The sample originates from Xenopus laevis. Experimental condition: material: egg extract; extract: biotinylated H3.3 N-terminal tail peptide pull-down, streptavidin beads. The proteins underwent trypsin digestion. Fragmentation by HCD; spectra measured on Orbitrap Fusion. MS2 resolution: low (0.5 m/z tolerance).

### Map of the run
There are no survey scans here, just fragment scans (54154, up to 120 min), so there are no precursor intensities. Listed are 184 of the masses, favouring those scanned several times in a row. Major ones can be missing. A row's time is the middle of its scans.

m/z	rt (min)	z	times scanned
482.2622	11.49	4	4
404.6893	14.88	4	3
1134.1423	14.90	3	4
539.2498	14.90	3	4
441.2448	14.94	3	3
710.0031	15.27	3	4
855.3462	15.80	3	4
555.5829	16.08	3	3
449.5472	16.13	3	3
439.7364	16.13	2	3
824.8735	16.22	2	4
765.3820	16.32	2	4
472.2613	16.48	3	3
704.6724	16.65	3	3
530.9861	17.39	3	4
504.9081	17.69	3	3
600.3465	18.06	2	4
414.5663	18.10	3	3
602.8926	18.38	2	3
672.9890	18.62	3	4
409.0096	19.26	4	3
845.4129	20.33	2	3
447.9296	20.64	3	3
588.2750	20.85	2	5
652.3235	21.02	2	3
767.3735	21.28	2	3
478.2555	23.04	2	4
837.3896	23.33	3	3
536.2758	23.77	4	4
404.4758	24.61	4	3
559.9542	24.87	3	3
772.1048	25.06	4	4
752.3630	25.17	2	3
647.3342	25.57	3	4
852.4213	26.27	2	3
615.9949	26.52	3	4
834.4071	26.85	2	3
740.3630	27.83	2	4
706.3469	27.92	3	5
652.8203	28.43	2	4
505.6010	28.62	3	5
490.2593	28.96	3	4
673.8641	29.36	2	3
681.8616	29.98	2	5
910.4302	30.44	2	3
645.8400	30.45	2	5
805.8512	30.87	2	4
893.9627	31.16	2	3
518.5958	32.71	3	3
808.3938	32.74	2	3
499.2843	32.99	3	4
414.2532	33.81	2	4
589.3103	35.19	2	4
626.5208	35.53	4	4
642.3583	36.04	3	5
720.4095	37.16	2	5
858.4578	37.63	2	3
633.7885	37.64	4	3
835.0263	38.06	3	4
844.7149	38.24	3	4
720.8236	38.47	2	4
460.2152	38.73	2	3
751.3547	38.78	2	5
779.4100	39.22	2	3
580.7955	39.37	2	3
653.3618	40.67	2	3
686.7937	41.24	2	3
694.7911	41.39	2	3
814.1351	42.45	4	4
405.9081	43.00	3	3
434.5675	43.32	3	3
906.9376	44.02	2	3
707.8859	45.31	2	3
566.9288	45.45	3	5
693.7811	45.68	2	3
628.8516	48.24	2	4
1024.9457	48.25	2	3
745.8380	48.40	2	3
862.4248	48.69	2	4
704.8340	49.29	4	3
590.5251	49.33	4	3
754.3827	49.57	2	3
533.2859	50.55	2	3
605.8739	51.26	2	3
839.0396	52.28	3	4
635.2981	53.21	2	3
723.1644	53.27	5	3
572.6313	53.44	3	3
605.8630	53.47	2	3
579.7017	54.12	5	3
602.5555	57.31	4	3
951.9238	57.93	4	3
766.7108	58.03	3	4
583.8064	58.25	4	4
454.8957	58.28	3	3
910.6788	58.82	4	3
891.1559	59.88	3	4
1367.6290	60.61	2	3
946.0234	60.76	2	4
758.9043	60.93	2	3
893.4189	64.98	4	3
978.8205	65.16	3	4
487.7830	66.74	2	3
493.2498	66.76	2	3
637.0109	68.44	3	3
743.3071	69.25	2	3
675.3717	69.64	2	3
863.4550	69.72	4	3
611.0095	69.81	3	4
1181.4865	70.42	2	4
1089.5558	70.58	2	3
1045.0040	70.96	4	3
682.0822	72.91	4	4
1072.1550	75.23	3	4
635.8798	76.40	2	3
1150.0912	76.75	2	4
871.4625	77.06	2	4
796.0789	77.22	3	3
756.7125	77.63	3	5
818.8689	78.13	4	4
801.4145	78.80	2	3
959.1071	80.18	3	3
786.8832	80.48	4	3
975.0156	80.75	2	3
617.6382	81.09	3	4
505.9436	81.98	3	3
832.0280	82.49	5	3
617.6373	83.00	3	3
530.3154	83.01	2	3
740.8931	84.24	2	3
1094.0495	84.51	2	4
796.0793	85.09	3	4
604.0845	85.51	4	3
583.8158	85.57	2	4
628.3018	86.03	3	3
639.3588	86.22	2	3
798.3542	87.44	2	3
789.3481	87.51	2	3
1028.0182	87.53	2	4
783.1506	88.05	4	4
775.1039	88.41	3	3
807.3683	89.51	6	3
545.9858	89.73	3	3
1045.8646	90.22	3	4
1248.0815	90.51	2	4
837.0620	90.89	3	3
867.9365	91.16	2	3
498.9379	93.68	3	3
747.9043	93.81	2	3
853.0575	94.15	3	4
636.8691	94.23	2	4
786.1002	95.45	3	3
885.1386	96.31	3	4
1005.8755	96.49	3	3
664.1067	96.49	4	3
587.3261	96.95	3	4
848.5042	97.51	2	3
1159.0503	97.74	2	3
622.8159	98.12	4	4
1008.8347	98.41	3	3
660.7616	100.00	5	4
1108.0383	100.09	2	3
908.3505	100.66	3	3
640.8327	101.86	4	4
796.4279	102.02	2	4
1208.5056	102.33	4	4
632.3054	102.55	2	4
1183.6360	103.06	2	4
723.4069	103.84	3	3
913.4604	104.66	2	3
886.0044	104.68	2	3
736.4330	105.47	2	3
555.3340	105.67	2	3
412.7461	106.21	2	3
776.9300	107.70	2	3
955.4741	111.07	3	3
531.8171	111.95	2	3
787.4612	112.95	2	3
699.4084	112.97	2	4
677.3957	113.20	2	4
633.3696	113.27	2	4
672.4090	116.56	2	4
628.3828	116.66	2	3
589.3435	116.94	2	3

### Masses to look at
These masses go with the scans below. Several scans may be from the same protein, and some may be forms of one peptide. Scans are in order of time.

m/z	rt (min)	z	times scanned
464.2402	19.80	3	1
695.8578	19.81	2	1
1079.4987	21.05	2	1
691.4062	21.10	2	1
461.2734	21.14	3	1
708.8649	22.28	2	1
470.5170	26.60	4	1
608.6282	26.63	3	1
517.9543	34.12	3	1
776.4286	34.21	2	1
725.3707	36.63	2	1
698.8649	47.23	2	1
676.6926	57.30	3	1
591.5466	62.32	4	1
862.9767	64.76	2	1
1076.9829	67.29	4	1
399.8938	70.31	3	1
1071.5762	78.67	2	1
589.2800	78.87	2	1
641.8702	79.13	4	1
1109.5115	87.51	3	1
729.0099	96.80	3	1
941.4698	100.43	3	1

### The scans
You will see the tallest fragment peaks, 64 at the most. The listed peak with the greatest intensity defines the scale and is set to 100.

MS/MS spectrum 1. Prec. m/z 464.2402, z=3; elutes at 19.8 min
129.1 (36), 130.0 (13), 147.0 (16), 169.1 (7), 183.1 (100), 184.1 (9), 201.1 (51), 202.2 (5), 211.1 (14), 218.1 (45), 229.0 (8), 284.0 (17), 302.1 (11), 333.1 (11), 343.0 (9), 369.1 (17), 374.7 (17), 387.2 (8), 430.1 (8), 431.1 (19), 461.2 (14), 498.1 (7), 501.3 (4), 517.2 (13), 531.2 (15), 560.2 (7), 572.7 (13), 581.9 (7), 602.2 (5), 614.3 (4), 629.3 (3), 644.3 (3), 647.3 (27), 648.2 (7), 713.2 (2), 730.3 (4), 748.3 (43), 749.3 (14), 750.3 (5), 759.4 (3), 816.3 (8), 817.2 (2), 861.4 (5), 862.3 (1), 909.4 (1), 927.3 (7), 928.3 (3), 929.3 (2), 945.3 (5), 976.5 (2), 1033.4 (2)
Top hit: EVEGDITSVKDAK (99%)
Source protein: T-complex protein 1 subunit theta (cct8.L, Q7ZTL5)
Annotation:
* 129.1 = y1-18
* 147.0 = y1
* 201.1 = a2
* 218.1 = y2
* 229.0 = b2
* 333.1 = y3
* 374.7 = y7^2
* 387.2 = a4
* 431.1 = y8^2
* 461.2 = y4
* 517.2 = y10^2
* 560.2 = y5
* 572.7 = y11-18^2
* 581.9 = y11^2
* 629.3 = y6-18
* 647.3 = y6
* 648.2 = y6 M+1
* 730.3 = y7-18
* 748.3 = y7
* 749.3 = y7 M+1
* 861.4 = y8
* 862.3 = y8 M+1
* 976.5 = y9
* 1033.4 = y10

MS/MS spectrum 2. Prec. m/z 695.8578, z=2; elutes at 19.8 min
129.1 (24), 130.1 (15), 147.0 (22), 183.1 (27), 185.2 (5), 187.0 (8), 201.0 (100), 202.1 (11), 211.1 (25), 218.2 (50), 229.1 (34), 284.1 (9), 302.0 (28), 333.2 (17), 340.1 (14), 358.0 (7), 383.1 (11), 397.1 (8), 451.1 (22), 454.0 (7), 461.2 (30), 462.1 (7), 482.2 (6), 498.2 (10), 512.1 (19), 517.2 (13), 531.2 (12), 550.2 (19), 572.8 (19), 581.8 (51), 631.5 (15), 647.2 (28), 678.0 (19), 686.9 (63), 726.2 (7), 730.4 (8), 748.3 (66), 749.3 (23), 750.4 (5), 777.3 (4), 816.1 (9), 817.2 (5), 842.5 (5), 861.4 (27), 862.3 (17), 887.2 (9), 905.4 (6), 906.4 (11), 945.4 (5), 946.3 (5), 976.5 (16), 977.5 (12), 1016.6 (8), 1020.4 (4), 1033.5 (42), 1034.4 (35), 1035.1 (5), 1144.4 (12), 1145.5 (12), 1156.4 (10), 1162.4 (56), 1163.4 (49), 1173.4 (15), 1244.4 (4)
Same neutral mass as scan 1, at another charge and at about the same time. The peaks in common include scan 1's y4, y6, y7, y8, y9, y10, y10^2 and y11^2.
Top hit: EVEGDITSVKDAK (99%)
Source protein: T-complex protein 1 subunit theta (cct8.L, Q7ZTL5)
Annotation:
* 129.1 = y1-18
* 147.0 = y1
* 201.0 = a2
* 211.1 = b2-18
* 218.2 = y2
* 229.1 = b2
* 333.2 = y3
* 340.1 = b3-18
* 358.0 = b3
* 397.1 = b4-18
* 461.2 = y4
* 462.1 = y4 M+1
* 512.1 = b5-18
* 517.2 = y10^2
* 572.8 = y11-18^2
* 581.8 = y11^2
* 631.5 = y12^2
* 647.2 = y6
* 686.9 = p-18^2
* 726.2 = b7-18
* 730.4 = y7-18
* 748.3 = y7
* 749.3 = y7 M+1
* 861.4 = y8
* 862.3 = y8 M+1
* 976.5 = y9
* 977.5 = y9 M+1
* 1016.6 = y10-17
* 1033.5 = y10
* 1034.4 = y10 M+1
* 1144.4 = y11-18
* 1145.5 = y11-17 or a11
* 1156.4 = b11-17
* 1162.4 = y11
* 1163.4 = y11 M+1
* 1173.4 = b11
* 1244.4 = b12

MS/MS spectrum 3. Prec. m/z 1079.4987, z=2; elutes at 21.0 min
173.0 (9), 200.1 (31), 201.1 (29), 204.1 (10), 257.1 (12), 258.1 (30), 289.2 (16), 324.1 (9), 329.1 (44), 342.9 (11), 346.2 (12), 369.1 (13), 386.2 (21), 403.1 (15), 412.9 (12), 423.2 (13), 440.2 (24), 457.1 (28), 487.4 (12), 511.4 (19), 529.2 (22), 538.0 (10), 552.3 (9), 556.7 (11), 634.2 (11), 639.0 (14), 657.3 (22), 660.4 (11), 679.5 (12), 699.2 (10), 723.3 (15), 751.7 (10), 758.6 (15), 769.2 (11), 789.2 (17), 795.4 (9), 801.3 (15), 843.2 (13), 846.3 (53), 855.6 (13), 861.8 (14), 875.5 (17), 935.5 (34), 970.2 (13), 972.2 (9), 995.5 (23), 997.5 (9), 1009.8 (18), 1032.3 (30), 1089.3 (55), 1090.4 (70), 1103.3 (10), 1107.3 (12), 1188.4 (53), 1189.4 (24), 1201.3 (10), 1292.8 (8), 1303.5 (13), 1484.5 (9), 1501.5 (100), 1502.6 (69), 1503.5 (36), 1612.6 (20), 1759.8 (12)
Top hit: TVAQEQPTDVGGEGEQEQQK (99%)
Source protein: Ubiquinone biosynthesis O-methyltransferase, mitochondrial (coq3.L, A0A974CX90)
Annotation:
* 173.0 = a2
* 257.1 = y2-18
* 403.1 = y3
* 529.2 = b5
* 639.0 = b6-18
* 657.3 = b6
* 660.4 = y5
* 789.2 = y6
* 846.3 = y7
* 970.2 = b9
* 1032.3 = y9
* 1089.3 = y10
* 1188.4 = y11
* 1189.4 = y11 M+1
* 1303.5 = y12
* 1484.5 = y14-17
* 1501.5 = y14
* 1502.6 = y14 M+1
* 1612.6 = y15-17

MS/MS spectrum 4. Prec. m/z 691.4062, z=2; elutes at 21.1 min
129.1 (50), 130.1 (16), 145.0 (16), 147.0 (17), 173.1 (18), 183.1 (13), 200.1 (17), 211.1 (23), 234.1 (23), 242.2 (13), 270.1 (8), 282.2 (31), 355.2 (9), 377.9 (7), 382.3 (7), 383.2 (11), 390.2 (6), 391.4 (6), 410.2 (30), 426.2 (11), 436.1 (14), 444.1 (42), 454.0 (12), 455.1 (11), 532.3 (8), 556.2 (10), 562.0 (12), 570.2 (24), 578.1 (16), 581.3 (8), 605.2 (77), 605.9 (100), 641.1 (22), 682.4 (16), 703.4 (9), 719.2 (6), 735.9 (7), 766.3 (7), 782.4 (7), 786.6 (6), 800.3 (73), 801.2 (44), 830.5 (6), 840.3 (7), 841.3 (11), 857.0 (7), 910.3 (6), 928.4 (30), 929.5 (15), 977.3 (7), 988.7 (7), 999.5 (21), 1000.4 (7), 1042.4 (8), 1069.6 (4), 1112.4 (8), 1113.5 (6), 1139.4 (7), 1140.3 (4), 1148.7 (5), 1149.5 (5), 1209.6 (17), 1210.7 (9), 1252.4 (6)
Top hit: TAPLAKPSTAPLSK (99%)
Source protein: Microtubule-associated protein (map4.L, A0A8J0VMN2)
Annotation:
* 129.1 = y1-18
* 145.0 = a2
* 147.0 = y1
* 173.1 = b2
* 234.1 = y2
* 242.2 = a3
* 270.1 = b3
* 355.2 = a4
* 383.2 = b4
* 426.2 = a5 or y4-18
* 436.1 = b5-18
* 444.1 = y4
* 454.0 = b5
* 605.2 = y12^2
* 641.1 = y13^2
* 682.4 = p-18^2
* 703.4 = y7
* 766.3 = b8
* 782.4 = y8-18
* 800.3 = y8
* 801.2 = y8 M+1
* 928.4 = y9
* 929.5 = y9 M+1
* 999.5 = y10
* 1000.4 = y10 M+1
* 1112.4 = y11
* 1113.5 = y11 M+1
* 1148.7 = b12
* 1209.6 = y12
* 1210.7 = y12 M+1

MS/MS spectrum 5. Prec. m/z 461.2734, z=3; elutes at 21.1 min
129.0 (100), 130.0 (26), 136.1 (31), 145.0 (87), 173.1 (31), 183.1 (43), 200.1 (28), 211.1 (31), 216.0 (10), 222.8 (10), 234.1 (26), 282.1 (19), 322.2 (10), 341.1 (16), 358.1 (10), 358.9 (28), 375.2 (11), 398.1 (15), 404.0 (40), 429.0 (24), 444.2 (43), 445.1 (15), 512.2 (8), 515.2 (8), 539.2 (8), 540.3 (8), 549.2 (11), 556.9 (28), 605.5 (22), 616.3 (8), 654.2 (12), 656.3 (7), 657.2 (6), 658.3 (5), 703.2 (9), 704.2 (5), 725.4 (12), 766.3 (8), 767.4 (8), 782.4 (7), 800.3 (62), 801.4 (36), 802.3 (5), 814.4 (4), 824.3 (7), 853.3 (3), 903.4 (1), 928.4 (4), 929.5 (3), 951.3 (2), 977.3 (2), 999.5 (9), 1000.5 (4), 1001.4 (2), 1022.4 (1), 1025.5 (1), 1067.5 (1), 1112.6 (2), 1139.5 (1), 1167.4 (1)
The same neutral mass as scan 4, in a different charge state and at about the same time. The peaks in common include scan 4's y2, y4, y7, y8, y9, y10, y11 and y12^2.
Top hit: TAPLAKPSTAPLSK (99%)
Source protein: Microtubule-associated protein (map4.L, A0A8J0VMN2)
Annotation:
* 129.0 = y1-18
* 145.0 = a2
* 173.1 = b2
* 216.0 = y2-18
* 222.8 = y4^2
* 234.1 = y2
* 375.2 = b8-17^2 or b8-18^2
* 404.0 = y12^3
* 444.2 = y4
* 445.1 = y4 M+1
* 515.2 = y5
* 556.9 = y11^2
* 605.5 = y12^2
* 616.3 = y6
* 703.2 = y7
* 704.2 = y7 M+1
* 766.3 = b8
* 782.4 = y8-18
* 800.3 = y8
* 801.4 = y8 M+1
* 928.4 = y9
* 999.5 = y10
* 1000.5 = y10 M+1
* 1112.6 = y11

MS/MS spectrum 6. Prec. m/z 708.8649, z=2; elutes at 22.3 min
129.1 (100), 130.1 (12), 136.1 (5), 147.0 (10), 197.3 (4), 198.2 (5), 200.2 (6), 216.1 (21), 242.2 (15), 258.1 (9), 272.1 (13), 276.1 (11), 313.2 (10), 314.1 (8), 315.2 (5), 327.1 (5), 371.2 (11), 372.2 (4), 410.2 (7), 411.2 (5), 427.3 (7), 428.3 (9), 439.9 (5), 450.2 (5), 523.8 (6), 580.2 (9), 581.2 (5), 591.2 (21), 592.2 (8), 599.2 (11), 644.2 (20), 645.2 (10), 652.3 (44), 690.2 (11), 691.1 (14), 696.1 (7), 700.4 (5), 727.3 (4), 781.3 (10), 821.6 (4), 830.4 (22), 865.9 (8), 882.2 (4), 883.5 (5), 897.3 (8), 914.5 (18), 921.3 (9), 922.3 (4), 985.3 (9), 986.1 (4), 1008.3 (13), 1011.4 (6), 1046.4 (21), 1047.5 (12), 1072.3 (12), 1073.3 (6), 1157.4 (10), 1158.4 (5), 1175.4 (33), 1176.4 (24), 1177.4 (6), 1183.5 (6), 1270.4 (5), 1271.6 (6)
Top hit: KLCCSKCMFILK (85%)
Source protein: BRCA1 associated RING domain 1 L homeolog isoform X1 (bard1.L, A0A1L8EWU9)
Annotation:
* 129.1 = y1-18
* 147.0 = y1
* 242.2 = b2
* 327.1 = b3-18
* 897.3 = b8
* 1072.3 = y9
* 1073.3 = y9 M+1
* 1157.4 = b10
* 1175.4 = y10
* 1176.4 = y10 M+1
* 1271.6 = y11-17

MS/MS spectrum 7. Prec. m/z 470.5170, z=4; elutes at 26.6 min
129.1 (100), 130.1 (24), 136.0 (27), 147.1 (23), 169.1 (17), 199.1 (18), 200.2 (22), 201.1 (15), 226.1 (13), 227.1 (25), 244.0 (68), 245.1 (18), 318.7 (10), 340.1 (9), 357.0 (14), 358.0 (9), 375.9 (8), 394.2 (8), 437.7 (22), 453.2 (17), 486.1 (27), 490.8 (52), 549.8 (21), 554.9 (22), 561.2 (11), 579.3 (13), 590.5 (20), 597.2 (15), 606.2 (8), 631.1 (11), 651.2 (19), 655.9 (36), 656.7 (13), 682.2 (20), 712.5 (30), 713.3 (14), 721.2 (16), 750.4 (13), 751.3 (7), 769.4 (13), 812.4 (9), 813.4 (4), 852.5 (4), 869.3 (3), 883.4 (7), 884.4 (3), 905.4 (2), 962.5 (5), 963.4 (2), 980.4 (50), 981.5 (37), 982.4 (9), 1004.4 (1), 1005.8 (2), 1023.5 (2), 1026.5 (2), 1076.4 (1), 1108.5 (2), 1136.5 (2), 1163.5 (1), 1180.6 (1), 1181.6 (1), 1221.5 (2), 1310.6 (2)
Top hit: VDQIIMAKPAGGPKAPTGK (98%)
Source protein: T-complex protein 1 subunit theta (cct8.L, Q7ZTL5)
Annotation:
* 129.1 = y1-18
* 147.1 = y1
* 394.2 = y13^3
* 437.7 = y14^3
* 490.8 = y11^2
* 554.9 = y12^2
* 590.5 = y13^2
* 655.9 = y14^2
* 682.2 = b6-18
* 712.5 = y15^2
* 769.4 = y16^2
* 812.4 = y9
* 813.4 = y9 M+1
* 883.4 = y10
* 884.4 = y10 M+1
* 962.5 = y11-18
* 963.4 = y11-18 M+1
* 980.4 = y11
* 981.5 = y11 M+1
* 1310.6 = y14

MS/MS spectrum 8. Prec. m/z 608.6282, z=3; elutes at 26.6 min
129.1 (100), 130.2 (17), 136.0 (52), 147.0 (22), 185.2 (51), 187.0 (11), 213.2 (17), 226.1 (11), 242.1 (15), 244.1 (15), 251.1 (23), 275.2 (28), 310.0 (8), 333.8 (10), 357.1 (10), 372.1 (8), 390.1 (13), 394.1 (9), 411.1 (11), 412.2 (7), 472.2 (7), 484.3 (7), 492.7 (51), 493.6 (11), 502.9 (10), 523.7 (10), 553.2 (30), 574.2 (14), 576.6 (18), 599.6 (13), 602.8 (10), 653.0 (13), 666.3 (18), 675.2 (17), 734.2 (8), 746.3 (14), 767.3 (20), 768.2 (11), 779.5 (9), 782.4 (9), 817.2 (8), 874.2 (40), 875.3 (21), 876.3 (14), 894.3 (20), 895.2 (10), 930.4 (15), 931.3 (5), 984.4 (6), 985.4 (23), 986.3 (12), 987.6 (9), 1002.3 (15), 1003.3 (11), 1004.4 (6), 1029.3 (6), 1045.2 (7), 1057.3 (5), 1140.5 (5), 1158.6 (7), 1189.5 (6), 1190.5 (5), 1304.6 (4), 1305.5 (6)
Top hit: LKDYDGSDYTIYDKK (99%)
Source protein: Velo1 (velo1.L, Q7T226)
Annotation:
* 129.1 = y1-18
* 136.0 = immonium Y
* 147.0 = y1
* 242.1 = b2
* 275.2 = y2
* 333.8 = y5^2
* 357.1 = b3
* 372.1 = y3-18
* 390.1 = y3
* 523.7 = y8^2
* 553.2 = y4
* 602.8 = p-18^3
* 653.0 = y11^2
* 666.3 = y5
* 675.2 = b6-17
* 734.2 = y12^2
* 767.3 = y6
* 768.2 = y6 M+1
* 894.3 = b8
* 895.2 = b8 M+1
* 930.4 = y7
* 931.3 = y7 M+1
* 1029.3 = a9
* 1057.3 = b9
* 1140.5 = b10-18
* 1189.5 = y10
* 1190.5 = y10 M+1
* 1304.6 = y11

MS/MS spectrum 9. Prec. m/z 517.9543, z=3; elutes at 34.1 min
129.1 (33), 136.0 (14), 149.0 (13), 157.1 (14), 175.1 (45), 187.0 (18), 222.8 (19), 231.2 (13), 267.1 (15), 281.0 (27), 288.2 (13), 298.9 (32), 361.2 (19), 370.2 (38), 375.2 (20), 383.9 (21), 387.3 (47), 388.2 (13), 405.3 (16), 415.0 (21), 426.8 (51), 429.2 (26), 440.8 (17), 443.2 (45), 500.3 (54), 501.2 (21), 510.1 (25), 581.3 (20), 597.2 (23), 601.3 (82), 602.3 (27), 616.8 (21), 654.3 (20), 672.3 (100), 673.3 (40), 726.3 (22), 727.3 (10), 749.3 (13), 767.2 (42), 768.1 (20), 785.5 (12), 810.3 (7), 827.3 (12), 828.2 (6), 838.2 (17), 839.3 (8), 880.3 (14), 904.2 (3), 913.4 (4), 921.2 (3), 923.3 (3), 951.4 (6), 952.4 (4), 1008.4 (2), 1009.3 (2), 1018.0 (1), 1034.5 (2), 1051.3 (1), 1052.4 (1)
Top hit: HEKEDGAIATIVIR (99%)
Source protein: T-complex protein 1 subunit theta (cct8.L, Q7ZTL5)
Annotation:
* 157.1 = y1-18
* 175.1 = y1
* 267.1 = b2
* 288.2 = y2
* 370.2 = y3-17
* 375.2 = b7-18^2
* 387.3 = y3
* 388.2 = y3 M+1
* 429.2 = y8^2 or y12^3
* 440.8 = b8^2
* 500.3 = y4
* 501.2 = y4 M+1
* 601.3 = y5
* 602.3 = y5 M+1
* 654.3 = y6-18
* 672.3 = y6
* 673.3 = y6 M+1
* 767.2 = b7
* 768.1 = b7 M+1
* 785.5 = y7
* 880.3 = b8
* 913.4 = y9
* 951.4 = b9
* 952.4 = b9 M+1
* 1034.5 = b10-18
* 1052.4 = b10

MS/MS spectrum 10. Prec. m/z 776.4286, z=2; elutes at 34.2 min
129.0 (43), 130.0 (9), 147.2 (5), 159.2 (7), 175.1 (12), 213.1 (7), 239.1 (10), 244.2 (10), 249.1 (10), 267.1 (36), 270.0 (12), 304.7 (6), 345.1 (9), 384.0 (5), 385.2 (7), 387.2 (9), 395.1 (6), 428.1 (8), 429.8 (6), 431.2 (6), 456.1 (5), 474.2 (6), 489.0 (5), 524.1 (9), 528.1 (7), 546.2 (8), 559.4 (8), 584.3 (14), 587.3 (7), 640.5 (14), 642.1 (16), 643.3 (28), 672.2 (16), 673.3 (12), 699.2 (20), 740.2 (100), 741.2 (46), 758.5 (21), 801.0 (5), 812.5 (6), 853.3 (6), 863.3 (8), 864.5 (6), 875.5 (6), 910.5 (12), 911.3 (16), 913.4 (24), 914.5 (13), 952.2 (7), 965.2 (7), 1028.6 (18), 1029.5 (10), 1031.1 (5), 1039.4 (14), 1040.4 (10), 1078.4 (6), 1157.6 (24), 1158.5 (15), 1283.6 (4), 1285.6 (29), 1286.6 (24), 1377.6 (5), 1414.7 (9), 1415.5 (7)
The same neutral mass as scan 9, at another charge and at about the same time. Shared peaks include scan 9's b2, y1, y3, y6 and y9.
Top hit: HEKEDGAIATIVIR (99%)
Source protein: T-complex protein 1 subunit theta (cct8.L, Q7ZTL5)
Annotation:
* 175.1 = y1
* 239.1 = a2
* 249.1 = b2-18
* 267.1 = b2
* 270.0 = y2-18
* 387.2 = y3
* 395.1 = b3
* 524.1 = b4
* 584.3 = y5-17
* 643.3 = y12^2
* 672.2 = y6
* 863.3 = b8-17
* 913.4 = y9
* 914.5 = y9 M+1
* 1028.6 = y10
* 1029.5 = y10 M+1
* 1157.6 = y11
* 1158.5 = y11 M+1
* 1285.6 = y12
* 1286.6 = y12 M+1
* 1377.6 = b13
* 1414.7 = y13
* 1415.5 = y13 M+1

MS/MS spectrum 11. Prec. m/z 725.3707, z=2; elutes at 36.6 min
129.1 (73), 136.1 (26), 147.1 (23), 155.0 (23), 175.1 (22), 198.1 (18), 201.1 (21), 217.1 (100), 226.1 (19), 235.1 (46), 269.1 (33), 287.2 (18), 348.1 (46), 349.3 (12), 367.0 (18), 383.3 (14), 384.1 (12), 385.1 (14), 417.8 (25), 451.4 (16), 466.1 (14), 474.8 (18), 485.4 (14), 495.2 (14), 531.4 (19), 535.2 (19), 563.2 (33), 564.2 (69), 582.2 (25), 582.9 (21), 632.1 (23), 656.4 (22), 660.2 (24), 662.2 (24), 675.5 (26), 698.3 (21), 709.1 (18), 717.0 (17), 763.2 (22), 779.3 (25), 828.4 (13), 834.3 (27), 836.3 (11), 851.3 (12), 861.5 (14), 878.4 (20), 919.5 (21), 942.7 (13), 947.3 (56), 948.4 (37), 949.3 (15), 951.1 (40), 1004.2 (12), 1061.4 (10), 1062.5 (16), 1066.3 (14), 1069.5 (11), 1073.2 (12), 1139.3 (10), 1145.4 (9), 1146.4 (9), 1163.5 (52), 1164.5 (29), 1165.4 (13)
Top hit: ATNPSTVSQPHIPT (90%)
Source protein: Methenyltetrahydrofolate synthase domain-containing protein (mthfsd, Q52L34)
Annotation:
* 155.0 = b2-18
* 217.1 = y2
* 269.1 = b3-18
* 287.2 = b3
* 367.0 = b4-17
* 564.2 = y5
* 779.3 = y7
* 878.4 = y8
* 1066.3 = y10
* 1163.5 = y11
* 1164.5 = y11 M+1

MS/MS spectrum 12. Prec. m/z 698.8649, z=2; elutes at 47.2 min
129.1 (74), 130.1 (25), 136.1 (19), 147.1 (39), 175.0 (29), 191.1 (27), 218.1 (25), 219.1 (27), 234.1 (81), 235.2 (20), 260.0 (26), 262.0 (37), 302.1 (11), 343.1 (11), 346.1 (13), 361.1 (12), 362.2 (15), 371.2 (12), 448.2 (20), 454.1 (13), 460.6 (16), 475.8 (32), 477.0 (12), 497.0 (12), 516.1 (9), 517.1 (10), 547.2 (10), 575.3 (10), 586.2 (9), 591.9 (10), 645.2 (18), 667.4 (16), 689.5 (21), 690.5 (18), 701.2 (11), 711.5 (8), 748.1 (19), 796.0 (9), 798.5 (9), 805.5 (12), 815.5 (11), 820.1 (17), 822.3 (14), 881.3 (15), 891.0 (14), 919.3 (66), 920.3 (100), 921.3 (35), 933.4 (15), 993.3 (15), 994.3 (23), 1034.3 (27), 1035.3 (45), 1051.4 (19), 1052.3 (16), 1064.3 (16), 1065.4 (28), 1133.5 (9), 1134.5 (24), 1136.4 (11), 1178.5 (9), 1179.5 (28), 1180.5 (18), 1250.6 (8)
Top hit: AFLDYRDVAQAK (98%)
Source protein: Methenyltetrahydrofolate synthase domain-containing protein (mthfsd, Q52L34)
Annotation:
* 129.1 = y1-18
* 136.1 = immonium Y
* 147.1 = y1
* 191.1 = a2
* 218.1 = y2
* 219.1 = b2
* 346.1 = y3
* 475.8 = y8^2
* 516.1 = y5
* 881.3 = b7
* 1051.4 = b9
* 1065.4 = y9
* 1178.5 = y10
* 1179.5 = b10
* 1180.5 = b10 M+1
* 1250.6 = b11

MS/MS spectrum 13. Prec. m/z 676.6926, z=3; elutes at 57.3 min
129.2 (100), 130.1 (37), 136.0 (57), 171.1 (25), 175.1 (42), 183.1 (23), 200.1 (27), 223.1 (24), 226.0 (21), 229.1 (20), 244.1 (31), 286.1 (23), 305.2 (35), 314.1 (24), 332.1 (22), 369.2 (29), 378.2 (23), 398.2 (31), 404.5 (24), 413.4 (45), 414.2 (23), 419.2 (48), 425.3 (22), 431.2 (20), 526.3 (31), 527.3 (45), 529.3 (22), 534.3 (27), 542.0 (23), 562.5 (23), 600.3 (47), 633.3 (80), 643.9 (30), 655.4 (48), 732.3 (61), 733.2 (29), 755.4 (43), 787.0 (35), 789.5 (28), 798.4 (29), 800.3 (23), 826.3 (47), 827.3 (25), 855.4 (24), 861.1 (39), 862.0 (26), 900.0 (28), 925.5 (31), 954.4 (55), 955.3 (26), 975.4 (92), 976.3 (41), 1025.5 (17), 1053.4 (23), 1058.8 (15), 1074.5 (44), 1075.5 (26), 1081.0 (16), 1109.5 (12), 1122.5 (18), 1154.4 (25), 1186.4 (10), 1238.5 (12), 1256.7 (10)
Top hit: RLQQTQAQVNEVVDIMR (99%)
Source protein: V-SNARE coiled-coil homology domain-containing protein (XELAEV_18037616mg, A0A974CCN6)
Annotation:
* 129.2 = a1
* 136.0 = b2^2
* 175.1 = y1
* 314.1 = b5^2
* 378.2 = b6^2
* 398.2 = b3
* 419.2 = y3
* 431.2 = y7^2
* 526.3 = b4
* 527.3 = b9^2
* 534.3 = y4
* 633.3 = y5
* 732.3 = y6
* 733.2 = y6 M+1
* 755.4 = b6
* 798.4 = a7
* 826.3 = b7
* 827.3 = b7 M+1
* 954.4 = b8
* 955.3 = b8 M+1
* 975.4 = y8
* 976.3 = y8 M+1
* 1053.4 = b9
* 1074.5 = y9
* 1075.5 = y9 M+1

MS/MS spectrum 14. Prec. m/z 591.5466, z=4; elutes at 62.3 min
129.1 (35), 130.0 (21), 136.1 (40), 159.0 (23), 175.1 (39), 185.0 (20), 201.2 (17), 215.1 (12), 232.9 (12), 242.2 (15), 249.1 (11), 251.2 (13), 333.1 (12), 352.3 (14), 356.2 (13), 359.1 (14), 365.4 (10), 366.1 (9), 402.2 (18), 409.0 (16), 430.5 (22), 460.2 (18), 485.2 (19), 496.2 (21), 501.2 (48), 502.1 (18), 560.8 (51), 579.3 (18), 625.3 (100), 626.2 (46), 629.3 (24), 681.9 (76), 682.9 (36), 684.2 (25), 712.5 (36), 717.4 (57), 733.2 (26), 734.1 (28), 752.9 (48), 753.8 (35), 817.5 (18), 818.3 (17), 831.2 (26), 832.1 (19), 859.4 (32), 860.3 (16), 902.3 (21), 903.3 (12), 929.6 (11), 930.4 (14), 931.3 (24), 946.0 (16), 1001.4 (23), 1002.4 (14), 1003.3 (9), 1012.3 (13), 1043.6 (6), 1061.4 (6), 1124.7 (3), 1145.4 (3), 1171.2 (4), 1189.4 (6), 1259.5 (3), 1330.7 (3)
Top hit: YVRPLTEAAIEEMERDGVER (99%)
Source protein: Ferrochelatase, mitochondrial (fech, O57478)
Annotation:
* 136.1 = immonium Y
* 175.1 = y1
* 366.1 = y6^2 or b6^2
* 402.2 = b3-17
* 430.5 = b7^2
* 460.2 = y4
* 496.2 = y8^2 or y13-18^3
* 501.2 = b9^2
* 560.8 = y9^2
* 625.3 = y10^2
* 629.3 = b5
* 681.9 = y11^2
* 712.5 = b6-18
* 717.4 = y12^2
* 734.1 = y19^3
* 752.9 = y13^2
* 817.5 = y14^2
* 859.4 = b7
* 930.4 = b8
* 1001.4 = b9
* 1002.4 = b9 M+1

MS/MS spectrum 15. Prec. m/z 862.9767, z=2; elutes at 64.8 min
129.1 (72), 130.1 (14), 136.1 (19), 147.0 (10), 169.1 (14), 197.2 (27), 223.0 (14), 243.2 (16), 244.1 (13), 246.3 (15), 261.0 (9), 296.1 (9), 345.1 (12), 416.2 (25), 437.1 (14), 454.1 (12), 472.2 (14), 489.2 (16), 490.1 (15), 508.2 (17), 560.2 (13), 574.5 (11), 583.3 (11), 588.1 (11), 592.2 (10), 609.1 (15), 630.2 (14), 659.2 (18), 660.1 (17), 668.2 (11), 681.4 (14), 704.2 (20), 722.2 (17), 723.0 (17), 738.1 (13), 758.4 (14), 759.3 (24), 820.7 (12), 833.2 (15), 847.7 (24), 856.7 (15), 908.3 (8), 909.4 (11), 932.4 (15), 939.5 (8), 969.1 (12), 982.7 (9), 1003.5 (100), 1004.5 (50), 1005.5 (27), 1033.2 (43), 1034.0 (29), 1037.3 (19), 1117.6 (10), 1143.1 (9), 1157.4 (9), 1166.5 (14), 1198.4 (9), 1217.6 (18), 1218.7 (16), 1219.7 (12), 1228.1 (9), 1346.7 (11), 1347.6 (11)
Top hit: SYKETIPIYDVAVVK (99%)
Source protein: Velo1 (velo1.L, Q7T226)
Annotation:
* 129.1 = y1-18
* 136.1 = immonium Y
* 147.0 = y1
* 223.0 = a2
* 246.3 = y2
* 345.1 = y3
* 416.2 = y4
* 508.2 = b4
* 592.2 = b5-17
* 609.1 = b5
* 630.2 = y6
* 704.2 = b6-18
* 722.2 = b6
* 738.1 = y13^2
* 932.4 = b8
* 1003.5 = y9
* 1004.5 = y9 M+1
* 1217.6 = y11
* 1218.7 = y11 M+1
* 1346.7 = y12
* 1347.6 = y12 M+1

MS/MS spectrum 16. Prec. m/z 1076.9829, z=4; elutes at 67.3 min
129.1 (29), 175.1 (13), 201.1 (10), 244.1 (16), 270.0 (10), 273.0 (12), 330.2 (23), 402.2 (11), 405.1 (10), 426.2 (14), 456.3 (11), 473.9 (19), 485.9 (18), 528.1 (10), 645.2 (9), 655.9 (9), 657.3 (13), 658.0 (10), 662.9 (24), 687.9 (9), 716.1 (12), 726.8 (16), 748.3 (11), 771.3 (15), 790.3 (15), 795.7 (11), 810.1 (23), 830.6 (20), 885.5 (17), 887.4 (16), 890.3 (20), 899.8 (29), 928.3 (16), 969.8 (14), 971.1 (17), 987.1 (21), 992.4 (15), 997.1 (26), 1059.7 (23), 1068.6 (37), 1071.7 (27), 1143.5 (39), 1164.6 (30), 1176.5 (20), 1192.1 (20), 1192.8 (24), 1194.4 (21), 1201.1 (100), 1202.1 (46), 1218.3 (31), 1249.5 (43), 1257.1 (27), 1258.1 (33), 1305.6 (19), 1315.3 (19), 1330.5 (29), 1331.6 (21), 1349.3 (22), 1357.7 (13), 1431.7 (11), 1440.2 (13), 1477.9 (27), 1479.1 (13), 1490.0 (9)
Top hit: SSISSVLKDPDSNPYSLLDNTESDQTADTDASDSHHNANR isolated at M+1 (85%)
Source protein: RNA-binding protein fxr1-B (fxr1-b, Q7ZTQ5)
Annotation:
* 175.1 = y1 or b2
* 456.3 = y4-18
* 662.9 = y12^2
* 748.3 = y6
* 992.4 = y27^3
* 1143.5 = y21^2
* 1192.1 = y22-18^2
* 1201.1 = y22^2
* 1330.5 = b13
* 1331.6 = b13 M+1
* 1357.7 = y25^2

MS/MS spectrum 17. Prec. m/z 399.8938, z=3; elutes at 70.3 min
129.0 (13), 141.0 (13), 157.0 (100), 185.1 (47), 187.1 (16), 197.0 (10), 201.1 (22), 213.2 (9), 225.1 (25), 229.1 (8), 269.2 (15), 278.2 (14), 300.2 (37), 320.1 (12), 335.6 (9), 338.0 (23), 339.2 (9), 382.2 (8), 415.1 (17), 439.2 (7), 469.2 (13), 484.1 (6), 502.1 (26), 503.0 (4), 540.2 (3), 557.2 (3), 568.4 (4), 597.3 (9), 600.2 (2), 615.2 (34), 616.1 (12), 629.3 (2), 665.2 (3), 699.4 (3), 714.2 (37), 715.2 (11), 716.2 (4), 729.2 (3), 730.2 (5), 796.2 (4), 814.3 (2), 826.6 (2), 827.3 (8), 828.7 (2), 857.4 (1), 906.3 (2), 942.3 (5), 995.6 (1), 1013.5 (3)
Top hit: ALADLVLSHMK (99%)
Source protein: Ferrochelatase, mitochondrial (fech, O57478)
Annotation:
* 129.0 = y1-18
* 157.0 = a2
* 185.1 = b2
* 278.2 = y2
* 415.1 = y3
* 502.1 = y4
* 503.0 = y4 M+1
* 597.3 = y5-18
* 615.2 = y5
* 616.1 = y5 M+1
* 714.2 = y6
* 715.2 = y6 M+1
* 827.3 = y7
* 942.3 = y8
* 1013.5 = y9

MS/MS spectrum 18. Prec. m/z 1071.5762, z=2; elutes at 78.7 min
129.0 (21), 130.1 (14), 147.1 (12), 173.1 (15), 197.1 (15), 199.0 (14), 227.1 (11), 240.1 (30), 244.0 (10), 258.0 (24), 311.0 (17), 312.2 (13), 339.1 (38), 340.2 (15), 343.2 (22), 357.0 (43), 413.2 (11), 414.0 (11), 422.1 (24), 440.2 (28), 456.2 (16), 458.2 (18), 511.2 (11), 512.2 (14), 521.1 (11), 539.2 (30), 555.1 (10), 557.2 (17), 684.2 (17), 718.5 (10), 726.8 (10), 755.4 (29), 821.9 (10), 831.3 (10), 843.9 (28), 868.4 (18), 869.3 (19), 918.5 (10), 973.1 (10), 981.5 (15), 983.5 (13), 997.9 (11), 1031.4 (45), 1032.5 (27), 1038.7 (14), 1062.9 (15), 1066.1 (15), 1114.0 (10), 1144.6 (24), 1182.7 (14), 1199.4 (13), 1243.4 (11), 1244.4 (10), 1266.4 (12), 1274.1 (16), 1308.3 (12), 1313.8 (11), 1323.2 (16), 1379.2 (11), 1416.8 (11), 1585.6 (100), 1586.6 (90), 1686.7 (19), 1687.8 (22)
Top hit: VGTVVTPDNDIYIAGGQVPVK (99%)
Source protein: Kelch repeat and BTB domain-containing protein 2 (kbtbd2.L, A0A1L8FWV2)
Annotation:
* 129.0 = a2 or y1-18
* 147.1 = y1
* 240.1 = b3-18
* 258.0 = b3
* 339.1 = b4-18
* 343.2 = y3
* 357.0 = b4
* 456.2 = b5
* 539.2 = b6-18
* 557.2 = b6
* 684.2 = y7
* 755.4 = y8
* 843.9 = y16^2
* 868.4 = y9
* 1031.4 = y10
* 1032.5 = y10 M+1
* 1144.6 = y11
* 1585.6 = y15
* 1586.6 = y15 M+1
* 1686.7 = y16
* 1687.8 = y16 M+1

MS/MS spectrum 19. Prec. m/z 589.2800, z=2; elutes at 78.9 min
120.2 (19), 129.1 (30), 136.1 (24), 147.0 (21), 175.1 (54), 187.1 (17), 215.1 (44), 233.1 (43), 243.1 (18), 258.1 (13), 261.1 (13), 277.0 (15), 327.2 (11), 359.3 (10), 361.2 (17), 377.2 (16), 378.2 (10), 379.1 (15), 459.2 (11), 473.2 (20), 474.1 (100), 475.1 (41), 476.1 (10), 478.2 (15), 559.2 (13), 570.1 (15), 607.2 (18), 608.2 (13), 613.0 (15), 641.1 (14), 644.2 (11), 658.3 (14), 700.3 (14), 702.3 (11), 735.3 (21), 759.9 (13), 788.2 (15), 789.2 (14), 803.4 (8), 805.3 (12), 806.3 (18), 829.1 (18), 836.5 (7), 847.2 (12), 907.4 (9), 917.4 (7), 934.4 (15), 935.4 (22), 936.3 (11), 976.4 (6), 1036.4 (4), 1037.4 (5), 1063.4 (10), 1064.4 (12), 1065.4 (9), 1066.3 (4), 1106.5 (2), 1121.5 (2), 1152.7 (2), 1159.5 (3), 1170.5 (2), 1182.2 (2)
Top hit: SSPSDPMTISR (35%); alternatively LERMEEENK (20%)
Another sequence also explains some of the peaks.
Source protein: RNA-binding protein Nova-1 isoform X1 (nova1.S, A0A1L8EZL2), if the peptide is right
Annotation, taking the likeliest candidate:
* 147.0 = a2
* 175.1 = y1 or b2
* 359.3 = b4
* 459.2 = y4-17
* 474.1 = b5
* 475.1 = b5 M+1
* 607.2 = y5
* 702.3 = b7
* 803.4 = b8

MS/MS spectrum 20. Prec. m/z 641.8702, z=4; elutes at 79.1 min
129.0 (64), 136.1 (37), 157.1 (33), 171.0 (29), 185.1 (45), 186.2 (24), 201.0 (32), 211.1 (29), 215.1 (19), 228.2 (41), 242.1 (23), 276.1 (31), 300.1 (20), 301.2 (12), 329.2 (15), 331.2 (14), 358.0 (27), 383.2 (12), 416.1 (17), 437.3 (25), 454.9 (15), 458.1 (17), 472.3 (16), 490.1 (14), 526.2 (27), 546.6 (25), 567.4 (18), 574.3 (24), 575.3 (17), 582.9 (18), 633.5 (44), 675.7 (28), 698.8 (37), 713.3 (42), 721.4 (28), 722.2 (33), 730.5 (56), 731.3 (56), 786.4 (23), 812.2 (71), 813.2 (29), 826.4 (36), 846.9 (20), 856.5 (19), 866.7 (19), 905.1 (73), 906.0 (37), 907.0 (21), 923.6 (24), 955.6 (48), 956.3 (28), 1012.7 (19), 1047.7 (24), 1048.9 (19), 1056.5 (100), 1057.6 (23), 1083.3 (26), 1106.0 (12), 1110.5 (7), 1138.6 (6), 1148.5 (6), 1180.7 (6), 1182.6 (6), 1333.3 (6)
Top hit: LATNAAITVLRVDQIIM[Oxidation]AKPAGGPK (99%)
Source protein: T-complex protein 1 subunit theta (cct8.L, Q7ZTL5)
Annotation:
* 129.0 = y1-18
* 157.1 = a2
* 185.1 = b2
* 215.1 = y5^2
* 358.0 = y4
* 383.2 = b4-17
* 526.2 = y6
* 698.8 = y20^3
* 905.1 = y17^2
* 955.6 = y18^2
* 1047.7 = y20^2
* 1083.3 = y21^2
* 1182.6 = y23-17^2

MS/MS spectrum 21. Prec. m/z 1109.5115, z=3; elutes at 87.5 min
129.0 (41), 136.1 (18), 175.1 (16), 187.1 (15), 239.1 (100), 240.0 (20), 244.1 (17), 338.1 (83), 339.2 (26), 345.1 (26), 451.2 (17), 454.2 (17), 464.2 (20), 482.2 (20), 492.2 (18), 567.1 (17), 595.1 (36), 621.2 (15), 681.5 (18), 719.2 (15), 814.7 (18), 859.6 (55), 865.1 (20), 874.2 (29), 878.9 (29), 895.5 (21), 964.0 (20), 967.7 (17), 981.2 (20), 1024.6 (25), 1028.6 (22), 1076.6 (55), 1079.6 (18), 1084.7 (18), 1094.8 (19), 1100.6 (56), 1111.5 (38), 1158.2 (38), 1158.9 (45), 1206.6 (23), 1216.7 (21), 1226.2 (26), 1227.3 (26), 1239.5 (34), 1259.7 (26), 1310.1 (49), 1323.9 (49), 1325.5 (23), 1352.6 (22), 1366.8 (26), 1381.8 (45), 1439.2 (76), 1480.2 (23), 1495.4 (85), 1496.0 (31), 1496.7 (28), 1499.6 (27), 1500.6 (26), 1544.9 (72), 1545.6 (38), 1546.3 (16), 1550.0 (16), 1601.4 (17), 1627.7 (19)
Top hit: THVIDDESDYFATDSNQWLSQAERETLR (90%)
Source protein: Activating signal cointegrator 1 (trip4.L, Q6GQZ5)
Annotation:
* 136.1 = immonium Y
* 175.1 = y1
* 239.1 = b2
* 338.1 = b3
* 451.2 = b4
* 681.5 = b6
* 859.6 = y14^2
* 874.2 = y7
* 967.7 = y16^2
* 1076.6 = y18^2
* 1158.2 = y19^2
* 1206.6 = y20-18^2
* 1323.9 = y22^2
* 1495.4 = y25^2
* 1544.9 = y26^2

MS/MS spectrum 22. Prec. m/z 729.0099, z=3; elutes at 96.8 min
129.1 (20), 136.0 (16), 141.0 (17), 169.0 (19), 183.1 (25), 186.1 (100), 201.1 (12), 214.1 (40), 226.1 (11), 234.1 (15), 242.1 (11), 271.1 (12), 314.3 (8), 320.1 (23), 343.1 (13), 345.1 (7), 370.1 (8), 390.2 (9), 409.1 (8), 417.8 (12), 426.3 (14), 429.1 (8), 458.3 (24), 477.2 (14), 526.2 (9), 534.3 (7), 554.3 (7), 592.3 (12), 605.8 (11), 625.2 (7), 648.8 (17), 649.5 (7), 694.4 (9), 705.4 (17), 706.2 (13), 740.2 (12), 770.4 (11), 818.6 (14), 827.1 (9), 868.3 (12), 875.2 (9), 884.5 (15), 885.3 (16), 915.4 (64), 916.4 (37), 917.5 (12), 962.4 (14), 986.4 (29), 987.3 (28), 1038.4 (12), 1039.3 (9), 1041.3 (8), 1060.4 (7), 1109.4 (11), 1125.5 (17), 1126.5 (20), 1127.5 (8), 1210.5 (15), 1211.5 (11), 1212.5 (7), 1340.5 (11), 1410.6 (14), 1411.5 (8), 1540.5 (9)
Top hit: NVGFDIEAETAAVKDMMESK (99%)
Source protein: T-complex protein 1 subunit theta (cct8.L, Q7ZTL5)
Annotation:
* 129.1 = y1-18
* 186.1 = a2
* 214.1 = b2
* 234.1 = y2
* 271.1 = b3
* 345.1 = y3-18
* 390.2 = a4
* 477.2 = y4-17
* 605.8 = y11^2
* 625.2 = y5
* 740.2 = y6
* 770.4 = y14^2
* 827.1 = y15^2
* 868.3 = y7
* 884.5 = y16^2
* 986.4 = y18^2
* 1038.4 = y9
* 1039.3 = y9 M+1
* 1109.4 = y10
* 1210.5 = y11
* 1211.5 = y11 M+1
* 1410.6 = y13
* 1411.5 = y13 M+1

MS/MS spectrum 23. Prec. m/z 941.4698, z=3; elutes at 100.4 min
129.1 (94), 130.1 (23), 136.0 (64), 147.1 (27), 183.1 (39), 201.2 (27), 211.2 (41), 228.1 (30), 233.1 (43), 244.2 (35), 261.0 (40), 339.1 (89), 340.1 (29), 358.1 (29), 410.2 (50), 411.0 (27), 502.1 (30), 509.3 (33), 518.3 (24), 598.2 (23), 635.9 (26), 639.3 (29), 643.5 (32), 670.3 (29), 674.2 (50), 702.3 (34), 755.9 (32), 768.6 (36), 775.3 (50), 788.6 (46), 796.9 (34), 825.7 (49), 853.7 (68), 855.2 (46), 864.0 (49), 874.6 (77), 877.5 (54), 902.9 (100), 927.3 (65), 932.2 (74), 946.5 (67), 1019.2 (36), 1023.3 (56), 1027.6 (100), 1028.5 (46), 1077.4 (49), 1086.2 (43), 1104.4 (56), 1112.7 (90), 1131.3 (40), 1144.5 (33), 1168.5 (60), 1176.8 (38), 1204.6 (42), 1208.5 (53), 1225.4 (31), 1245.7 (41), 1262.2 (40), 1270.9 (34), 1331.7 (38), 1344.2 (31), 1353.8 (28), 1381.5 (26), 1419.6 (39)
Top hit: MEPLQAVYSVANTSAEEVKTPMDLAK (99%)
Source protein: Activating signal cointegrator 1 (trip4.L, Q6GQZ5)
Annotation:
* 129.1 = y1-18
* 136.0 = immonium Y
* 147.1 = y1
* 201.2 = y2-17
* 233.1 = a2
* 261.0 = b2
* 358.1 = b3
* 670.3 = b6
* 674.2 = y6
* 775.3 = y7
* 902.9 = y17^2
* 932.2 = b8
* 946.5 = y18^2
* 1027.6 = y19^2
* 1077.4 = y20^2
* 1112.7 = y21^2
* 1131.3 = y10
* 1176.8 = y22^2
* 1331.7 = y12

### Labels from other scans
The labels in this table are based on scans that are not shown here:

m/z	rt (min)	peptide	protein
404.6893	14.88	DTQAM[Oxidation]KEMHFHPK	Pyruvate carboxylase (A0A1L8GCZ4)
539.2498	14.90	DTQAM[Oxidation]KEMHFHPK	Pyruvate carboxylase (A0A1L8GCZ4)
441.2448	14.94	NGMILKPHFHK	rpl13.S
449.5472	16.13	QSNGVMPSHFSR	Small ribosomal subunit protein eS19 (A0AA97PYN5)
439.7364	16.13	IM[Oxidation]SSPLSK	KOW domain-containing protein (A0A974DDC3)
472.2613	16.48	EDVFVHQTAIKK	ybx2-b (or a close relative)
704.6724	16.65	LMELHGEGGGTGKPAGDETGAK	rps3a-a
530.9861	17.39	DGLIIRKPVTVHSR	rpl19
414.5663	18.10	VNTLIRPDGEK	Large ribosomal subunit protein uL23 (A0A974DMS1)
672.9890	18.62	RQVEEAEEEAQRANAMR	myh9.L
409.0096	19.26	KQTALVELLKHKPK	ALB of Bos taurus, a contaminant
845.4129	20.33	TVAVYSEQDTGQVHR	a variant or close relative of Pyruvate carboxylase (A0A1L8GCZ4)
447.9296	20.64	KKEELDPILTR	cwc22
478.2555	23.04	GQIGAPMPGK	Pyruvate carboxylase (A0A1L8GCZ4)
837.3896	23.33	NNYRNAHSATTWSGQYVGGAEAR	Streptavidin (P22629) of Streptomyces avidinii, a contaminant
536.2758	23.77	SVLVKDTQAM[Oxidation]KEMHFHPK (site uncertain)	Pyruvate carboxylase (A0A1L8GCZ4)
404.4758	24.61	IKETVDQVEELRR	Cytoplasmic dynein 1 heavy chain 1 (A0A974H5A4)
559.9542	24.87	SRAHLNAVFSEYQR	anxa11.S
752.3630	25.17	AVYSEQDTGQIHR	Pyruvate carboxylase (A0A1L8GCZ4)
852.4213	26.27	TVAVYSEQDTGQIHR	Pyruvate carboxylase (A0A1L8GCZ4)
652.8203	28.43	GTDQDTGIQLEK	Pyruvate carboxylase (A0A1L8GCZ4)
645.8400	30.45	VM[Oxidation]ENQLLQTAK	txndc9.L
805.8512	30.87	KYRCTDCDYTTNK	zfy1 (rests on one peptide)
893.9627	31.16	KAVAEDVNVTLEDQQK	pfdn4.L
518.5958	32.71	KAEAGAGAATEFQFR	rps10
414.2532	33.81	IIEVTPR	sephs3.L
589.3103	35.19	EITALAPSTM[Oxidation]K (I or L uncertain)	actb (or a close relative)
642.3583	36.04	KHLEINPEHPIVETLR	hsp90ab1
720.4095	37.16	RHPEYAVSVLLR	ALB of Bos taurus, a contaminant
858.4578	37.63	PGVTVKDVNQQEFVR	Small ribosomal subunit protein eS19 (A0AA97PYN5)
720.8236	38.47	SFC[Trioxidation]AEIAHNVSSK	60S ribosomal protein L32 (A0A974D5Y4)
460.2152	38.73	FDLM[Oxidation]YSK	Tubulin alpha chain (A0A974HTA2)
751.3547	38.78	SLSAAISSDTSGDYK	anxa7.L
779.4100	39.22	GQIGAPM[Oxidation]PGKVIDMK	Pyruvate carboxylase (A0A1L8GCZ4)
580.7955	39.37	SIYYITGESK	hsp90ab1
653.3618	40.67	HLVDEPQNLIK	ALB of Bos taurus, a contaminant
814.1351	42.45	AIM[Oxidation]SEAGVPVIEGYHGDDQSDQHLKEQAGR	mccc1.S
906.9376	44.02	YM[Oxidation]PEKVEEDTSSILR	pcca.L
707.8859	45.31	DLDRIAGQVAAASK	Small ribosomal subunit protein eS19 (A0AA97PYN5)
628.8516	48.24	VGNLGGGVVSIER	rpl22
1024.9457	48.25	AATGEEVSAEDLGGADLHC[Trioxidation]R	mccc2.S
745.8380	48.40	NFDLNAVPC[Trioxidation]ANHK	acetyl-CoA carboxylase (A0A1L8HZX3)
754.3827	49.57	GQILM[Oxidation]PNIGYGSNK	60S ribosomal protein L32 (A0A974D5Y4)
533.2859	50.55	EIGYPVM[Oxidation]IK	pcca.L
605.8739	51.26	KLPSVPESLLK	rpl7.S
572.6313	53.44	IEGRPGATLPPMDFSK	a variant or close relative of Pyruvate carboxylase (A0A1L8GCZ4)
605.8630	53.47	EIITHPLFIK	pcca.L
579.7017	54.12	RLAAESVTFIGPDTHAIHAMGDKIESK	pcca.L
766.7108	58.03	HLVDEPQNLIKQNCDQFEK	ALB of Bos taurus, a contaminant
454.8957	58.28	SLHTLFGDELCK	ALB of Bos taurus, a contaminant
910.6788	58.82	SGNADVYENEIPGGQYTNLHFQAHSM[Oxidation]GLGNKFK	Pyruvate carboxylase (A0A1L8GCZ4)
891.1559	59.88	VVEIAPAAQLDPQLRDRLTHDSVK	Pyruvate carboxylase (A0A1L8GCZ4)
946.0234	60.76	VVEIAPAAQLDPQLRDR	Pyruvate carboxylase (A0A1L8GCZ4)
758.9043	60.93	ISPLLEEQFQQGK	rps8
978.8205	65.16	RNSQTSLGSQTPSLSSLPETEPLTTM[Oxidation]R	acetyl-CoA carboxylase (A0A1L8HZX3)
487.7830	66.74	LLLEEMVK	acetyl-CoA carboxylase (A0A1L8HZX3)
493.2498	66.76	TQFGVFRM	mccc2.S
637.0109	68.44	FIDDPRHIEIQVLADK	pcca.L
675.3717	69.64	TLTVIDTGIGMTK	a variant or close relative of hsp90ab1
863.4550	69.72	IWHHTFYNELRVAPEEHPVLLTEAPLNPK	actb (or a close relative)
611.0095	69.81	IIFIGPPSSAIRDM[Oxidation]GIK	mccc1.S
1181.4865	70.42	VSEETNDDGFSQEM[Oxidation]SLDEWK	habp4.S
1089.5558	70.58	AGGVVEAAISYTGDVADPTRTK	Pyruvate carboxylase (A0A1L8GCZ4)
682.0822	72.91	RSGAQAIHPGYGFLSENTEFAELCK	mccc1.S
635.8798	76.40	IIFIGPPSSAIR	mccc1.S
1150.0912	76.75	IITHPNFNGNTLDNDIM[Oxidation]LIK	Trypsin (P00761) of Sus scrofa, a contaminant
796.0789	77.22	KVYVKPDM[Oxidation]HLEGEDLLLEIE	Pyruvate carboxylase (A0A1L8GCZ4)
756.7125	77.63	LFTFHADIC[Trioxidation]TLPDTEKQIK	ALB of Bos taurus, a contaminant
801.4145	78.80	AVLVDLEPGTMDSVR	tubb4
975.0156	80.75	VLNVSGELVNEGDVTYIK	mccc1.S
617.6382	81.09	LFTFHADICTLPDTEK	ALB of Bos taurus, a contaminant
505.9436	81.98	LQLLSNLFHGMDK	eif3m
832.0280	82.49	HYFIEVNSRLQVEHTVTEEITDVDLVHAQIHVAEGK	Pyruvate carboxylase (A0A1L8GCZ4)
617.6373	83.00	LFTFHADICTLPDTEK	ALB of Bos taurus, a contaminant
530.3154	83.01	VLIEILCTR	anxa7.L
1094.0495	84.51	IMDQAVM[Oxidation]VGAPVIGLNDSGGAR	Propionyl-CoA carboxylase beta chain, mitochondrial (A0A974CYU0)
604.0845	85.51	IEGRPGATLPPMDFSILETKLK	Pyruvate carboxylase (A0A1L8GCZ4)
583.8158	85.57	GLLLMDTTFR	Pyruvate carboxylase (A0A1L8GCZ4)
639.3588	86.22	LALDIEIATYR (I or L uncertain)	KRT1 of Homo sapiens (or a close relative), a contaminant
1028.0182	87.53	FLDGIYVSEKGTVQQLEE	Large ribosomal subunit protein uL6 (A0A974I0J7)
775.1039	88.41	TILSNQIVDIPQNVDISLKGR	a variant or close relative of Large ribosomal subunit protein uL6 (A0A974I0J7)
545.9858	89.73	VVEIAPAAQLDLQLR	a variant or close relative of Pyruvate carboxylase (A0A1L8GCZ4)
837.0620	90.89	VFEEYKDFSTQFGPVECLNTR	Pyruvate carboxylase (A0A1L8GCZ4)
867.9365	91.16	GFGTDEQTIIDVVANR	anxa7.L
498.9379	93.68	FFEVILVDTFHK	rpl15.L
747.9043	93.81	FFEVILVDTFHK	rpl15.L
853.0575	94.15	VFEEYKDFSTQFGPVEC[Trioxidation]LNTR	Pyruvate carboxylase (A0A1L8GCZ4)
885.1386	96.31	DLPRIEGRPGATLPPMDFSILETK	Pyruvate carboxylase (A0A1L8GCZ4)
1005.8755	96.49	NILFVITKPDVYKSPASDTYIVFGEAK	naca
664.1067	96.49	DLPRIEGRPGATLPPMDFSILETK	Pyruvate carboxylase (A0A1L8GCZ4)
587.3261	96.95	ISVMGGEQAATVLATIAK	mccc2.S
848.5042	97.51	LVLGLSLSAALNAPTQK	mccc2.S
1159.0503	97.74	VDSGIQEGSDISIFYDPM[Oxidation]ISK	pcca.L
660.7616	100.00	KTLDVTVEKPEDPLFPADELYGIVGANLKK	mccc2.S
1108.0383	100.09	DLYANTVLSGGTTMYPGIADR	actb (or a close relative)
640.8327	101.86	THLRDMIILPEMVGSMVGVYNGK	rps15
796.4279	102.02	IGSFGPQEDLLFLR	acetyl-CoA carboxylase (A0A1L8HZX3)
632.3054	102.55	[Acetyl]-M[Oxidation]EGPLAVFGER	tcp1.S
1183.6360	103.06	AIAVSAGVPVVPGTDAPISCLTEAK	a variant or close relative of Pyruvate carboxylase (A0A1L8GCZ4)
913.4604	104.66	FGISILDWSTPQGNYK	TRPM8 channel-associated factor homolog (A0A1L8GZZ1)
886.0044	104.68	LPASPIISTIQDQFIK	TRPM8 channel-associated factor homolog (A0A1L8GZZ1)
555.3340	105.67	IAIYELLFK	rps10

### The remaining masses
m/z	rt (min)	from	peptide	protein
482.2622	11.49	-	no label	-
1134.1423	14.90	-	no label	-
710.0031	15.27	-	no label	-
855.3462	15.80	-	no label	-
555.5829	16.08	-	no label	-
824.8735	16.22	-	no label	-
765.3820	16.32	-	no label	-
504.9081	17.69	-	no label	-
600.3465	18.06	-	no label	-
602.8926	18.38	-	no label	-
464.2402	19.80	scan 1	EVEGDITSVKDAK	cct8.L
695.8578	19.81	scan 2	EVEGDITSVKDAK	cct8.L
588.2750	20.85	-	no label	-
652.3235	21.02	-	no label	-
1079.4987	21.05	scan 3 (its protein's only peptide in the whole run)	TVAQEQPTDVGGEGEQEQQK	coq3.L (rests on one peptide)
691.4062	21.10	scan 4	TAPLAKPSTAPLSK	map4.L
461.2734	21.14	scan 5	TAPLAKPSTAPLSK	map4.L
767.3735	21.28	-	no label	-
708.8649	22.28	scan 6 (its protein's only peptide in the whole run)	KLCCSKCMFILK	bard1.L (rests on one peptide)
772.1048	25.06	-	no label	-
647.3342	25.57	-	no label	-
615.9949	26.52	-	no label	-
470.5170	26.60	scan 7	VDQIIMAKPAGGPKAPTGK	cct8.L
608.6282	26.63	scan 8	LKDYDGSDYTIYDKK	velo1.L
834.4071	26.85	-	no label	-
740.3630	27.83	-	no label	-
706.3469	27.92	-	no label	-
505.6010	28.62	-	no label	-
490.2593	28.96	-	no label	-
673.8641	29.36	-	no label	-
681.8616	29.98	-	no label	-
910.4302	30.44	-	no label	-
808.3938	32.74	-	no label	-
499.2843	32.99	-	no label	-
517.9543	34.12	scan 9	HEKEDGAIATIVIR	cct8.L
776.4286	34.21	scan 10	HEKEDGAIATIVIR	cct8.L
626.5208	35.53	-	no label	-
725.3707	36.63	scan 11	ATNPSTVSQPHIPT	mthfsd
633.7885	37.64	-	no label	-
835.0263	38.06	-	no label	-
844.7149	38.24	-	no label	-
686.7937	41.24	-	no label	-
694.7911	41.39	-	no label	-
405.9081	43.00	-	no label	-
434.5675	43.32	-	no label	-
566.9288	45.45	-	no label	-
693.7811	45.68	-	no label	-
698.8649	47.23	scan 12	AFLDYRDVAQAK	mthfsd
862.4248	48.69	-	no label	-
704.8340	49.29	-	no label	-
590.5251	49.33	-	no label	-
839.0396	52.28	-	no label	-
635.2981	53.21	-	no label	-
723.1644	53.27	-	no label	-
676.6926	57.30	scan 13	RLQQTQAQVNEVVDIMR	V-SNARE coiled-coil homology domain-containing protein (A0A974CCN6)
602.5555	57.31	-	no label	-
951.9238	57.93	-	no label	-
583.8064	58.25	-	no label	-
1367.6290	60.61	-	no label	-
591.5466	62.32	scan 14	YVRPLTEAAIEEMERDGVER	fech
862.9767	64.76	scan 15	SYKETIPIYDVAVVK	velo1.L
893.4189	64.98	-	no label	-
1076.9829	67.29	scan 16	SSISSVLKDPDSNPYSLLDNTESDQTADTDASDSHHNANR isolated at M+1	fxr1-b
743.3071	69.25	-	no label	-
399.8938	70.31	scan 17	ALADLVLSHMK	fech
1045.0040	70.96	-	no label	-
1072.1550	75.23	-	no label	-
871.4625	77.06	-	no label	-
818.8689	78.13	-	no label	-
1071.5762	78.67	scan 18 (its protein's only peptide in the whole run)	VGTVVTPDNDIYIAGGQVPVK	kbtbd2.L (rests on one peptide)
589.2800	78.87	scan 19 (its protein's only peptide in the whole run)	SSPSDPMTISR (only a guess)	nova1.S, if the peptide is right (rests on one peptide)
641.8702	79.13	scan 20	LATNAAITVLRVDQIIM[Oxidation]AKPAGGPK	cct8.L
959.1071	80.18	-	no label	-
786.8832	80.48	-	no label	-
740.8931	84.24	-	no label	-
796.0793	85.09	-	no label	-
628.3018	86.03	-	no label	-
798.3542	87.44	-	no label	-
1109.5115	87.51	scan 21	THVIDDESDYFATDSNQWLSQAERETLR	trip4.L
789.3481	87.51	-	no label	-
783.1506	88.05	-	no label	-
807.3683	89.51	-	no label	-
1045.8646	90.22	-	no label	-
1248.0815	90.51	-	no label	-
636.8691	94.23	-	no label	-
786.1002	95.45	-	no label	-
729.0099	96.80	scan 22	NVGFDIEAETAAVKDMMESK	cct8.L
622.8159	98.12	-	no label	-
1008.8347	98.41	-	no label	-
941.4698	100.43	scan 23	MEPLQAVYSVANTSAEEVKTPMDLAK	trip4.L
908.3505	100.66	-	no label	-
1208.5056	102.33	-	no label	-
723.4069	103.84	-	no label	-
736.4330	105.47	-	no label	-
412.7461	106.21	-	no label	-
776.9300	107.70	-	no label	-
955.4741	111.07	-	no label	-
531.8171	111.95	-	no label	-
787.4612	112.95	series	likely a PEG-type polymer or detergent, in a series with steps of C2H4O	-
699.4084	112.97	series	likely a PEG-type polymer or detergent, in a series with steps of C2H4O	-
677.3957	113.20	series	likely a PEG-type polymer or detergent, in a series with steps of C2H4O	-
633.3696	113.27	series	likely a PEG-type polymer or detergent, in a series with steps of C2H4O	-
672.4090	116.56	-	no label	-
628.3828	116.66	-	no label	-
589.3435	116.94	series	likely a PEG-type polymer or detergent, in a series with steps of C2H4O	-

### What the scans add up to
- Scans 1, 2, 7, 9, 10, 20 and 22: 5 peptides of T-complex protein 1 subunit theta (cct8.L, Q7ZTL5). These scans cover residues 226-238, 365-378, 477-496 and 510-539 of its 546 residues.
- Scans 8 and 15: 2 peptides of Velo1 (velo1.L, Q7T226). These scans cover residues 222-236 and 648-662 of its 779 residues.
- Scans 11 and 12: 2 peptides of Methenyltetrahydrofolate synthase domain-containing protein (mthfsd, Q52L34). These scans cover residues 350-361 and 402-415 of its 415 residues.
- Scans 14 and 17: 2 peptides of Ferrochelatase, mitochondrial (fech, O57478). These scans cover residues 152-171 and 367-377 of its 411 residues.
- Scans 21 and 23: 2 peptides of Activating signal cointegrator 1 (trip4.L, Q6GQZ5). These scans cover residues 110-135 and 275-302 of its 567 residues.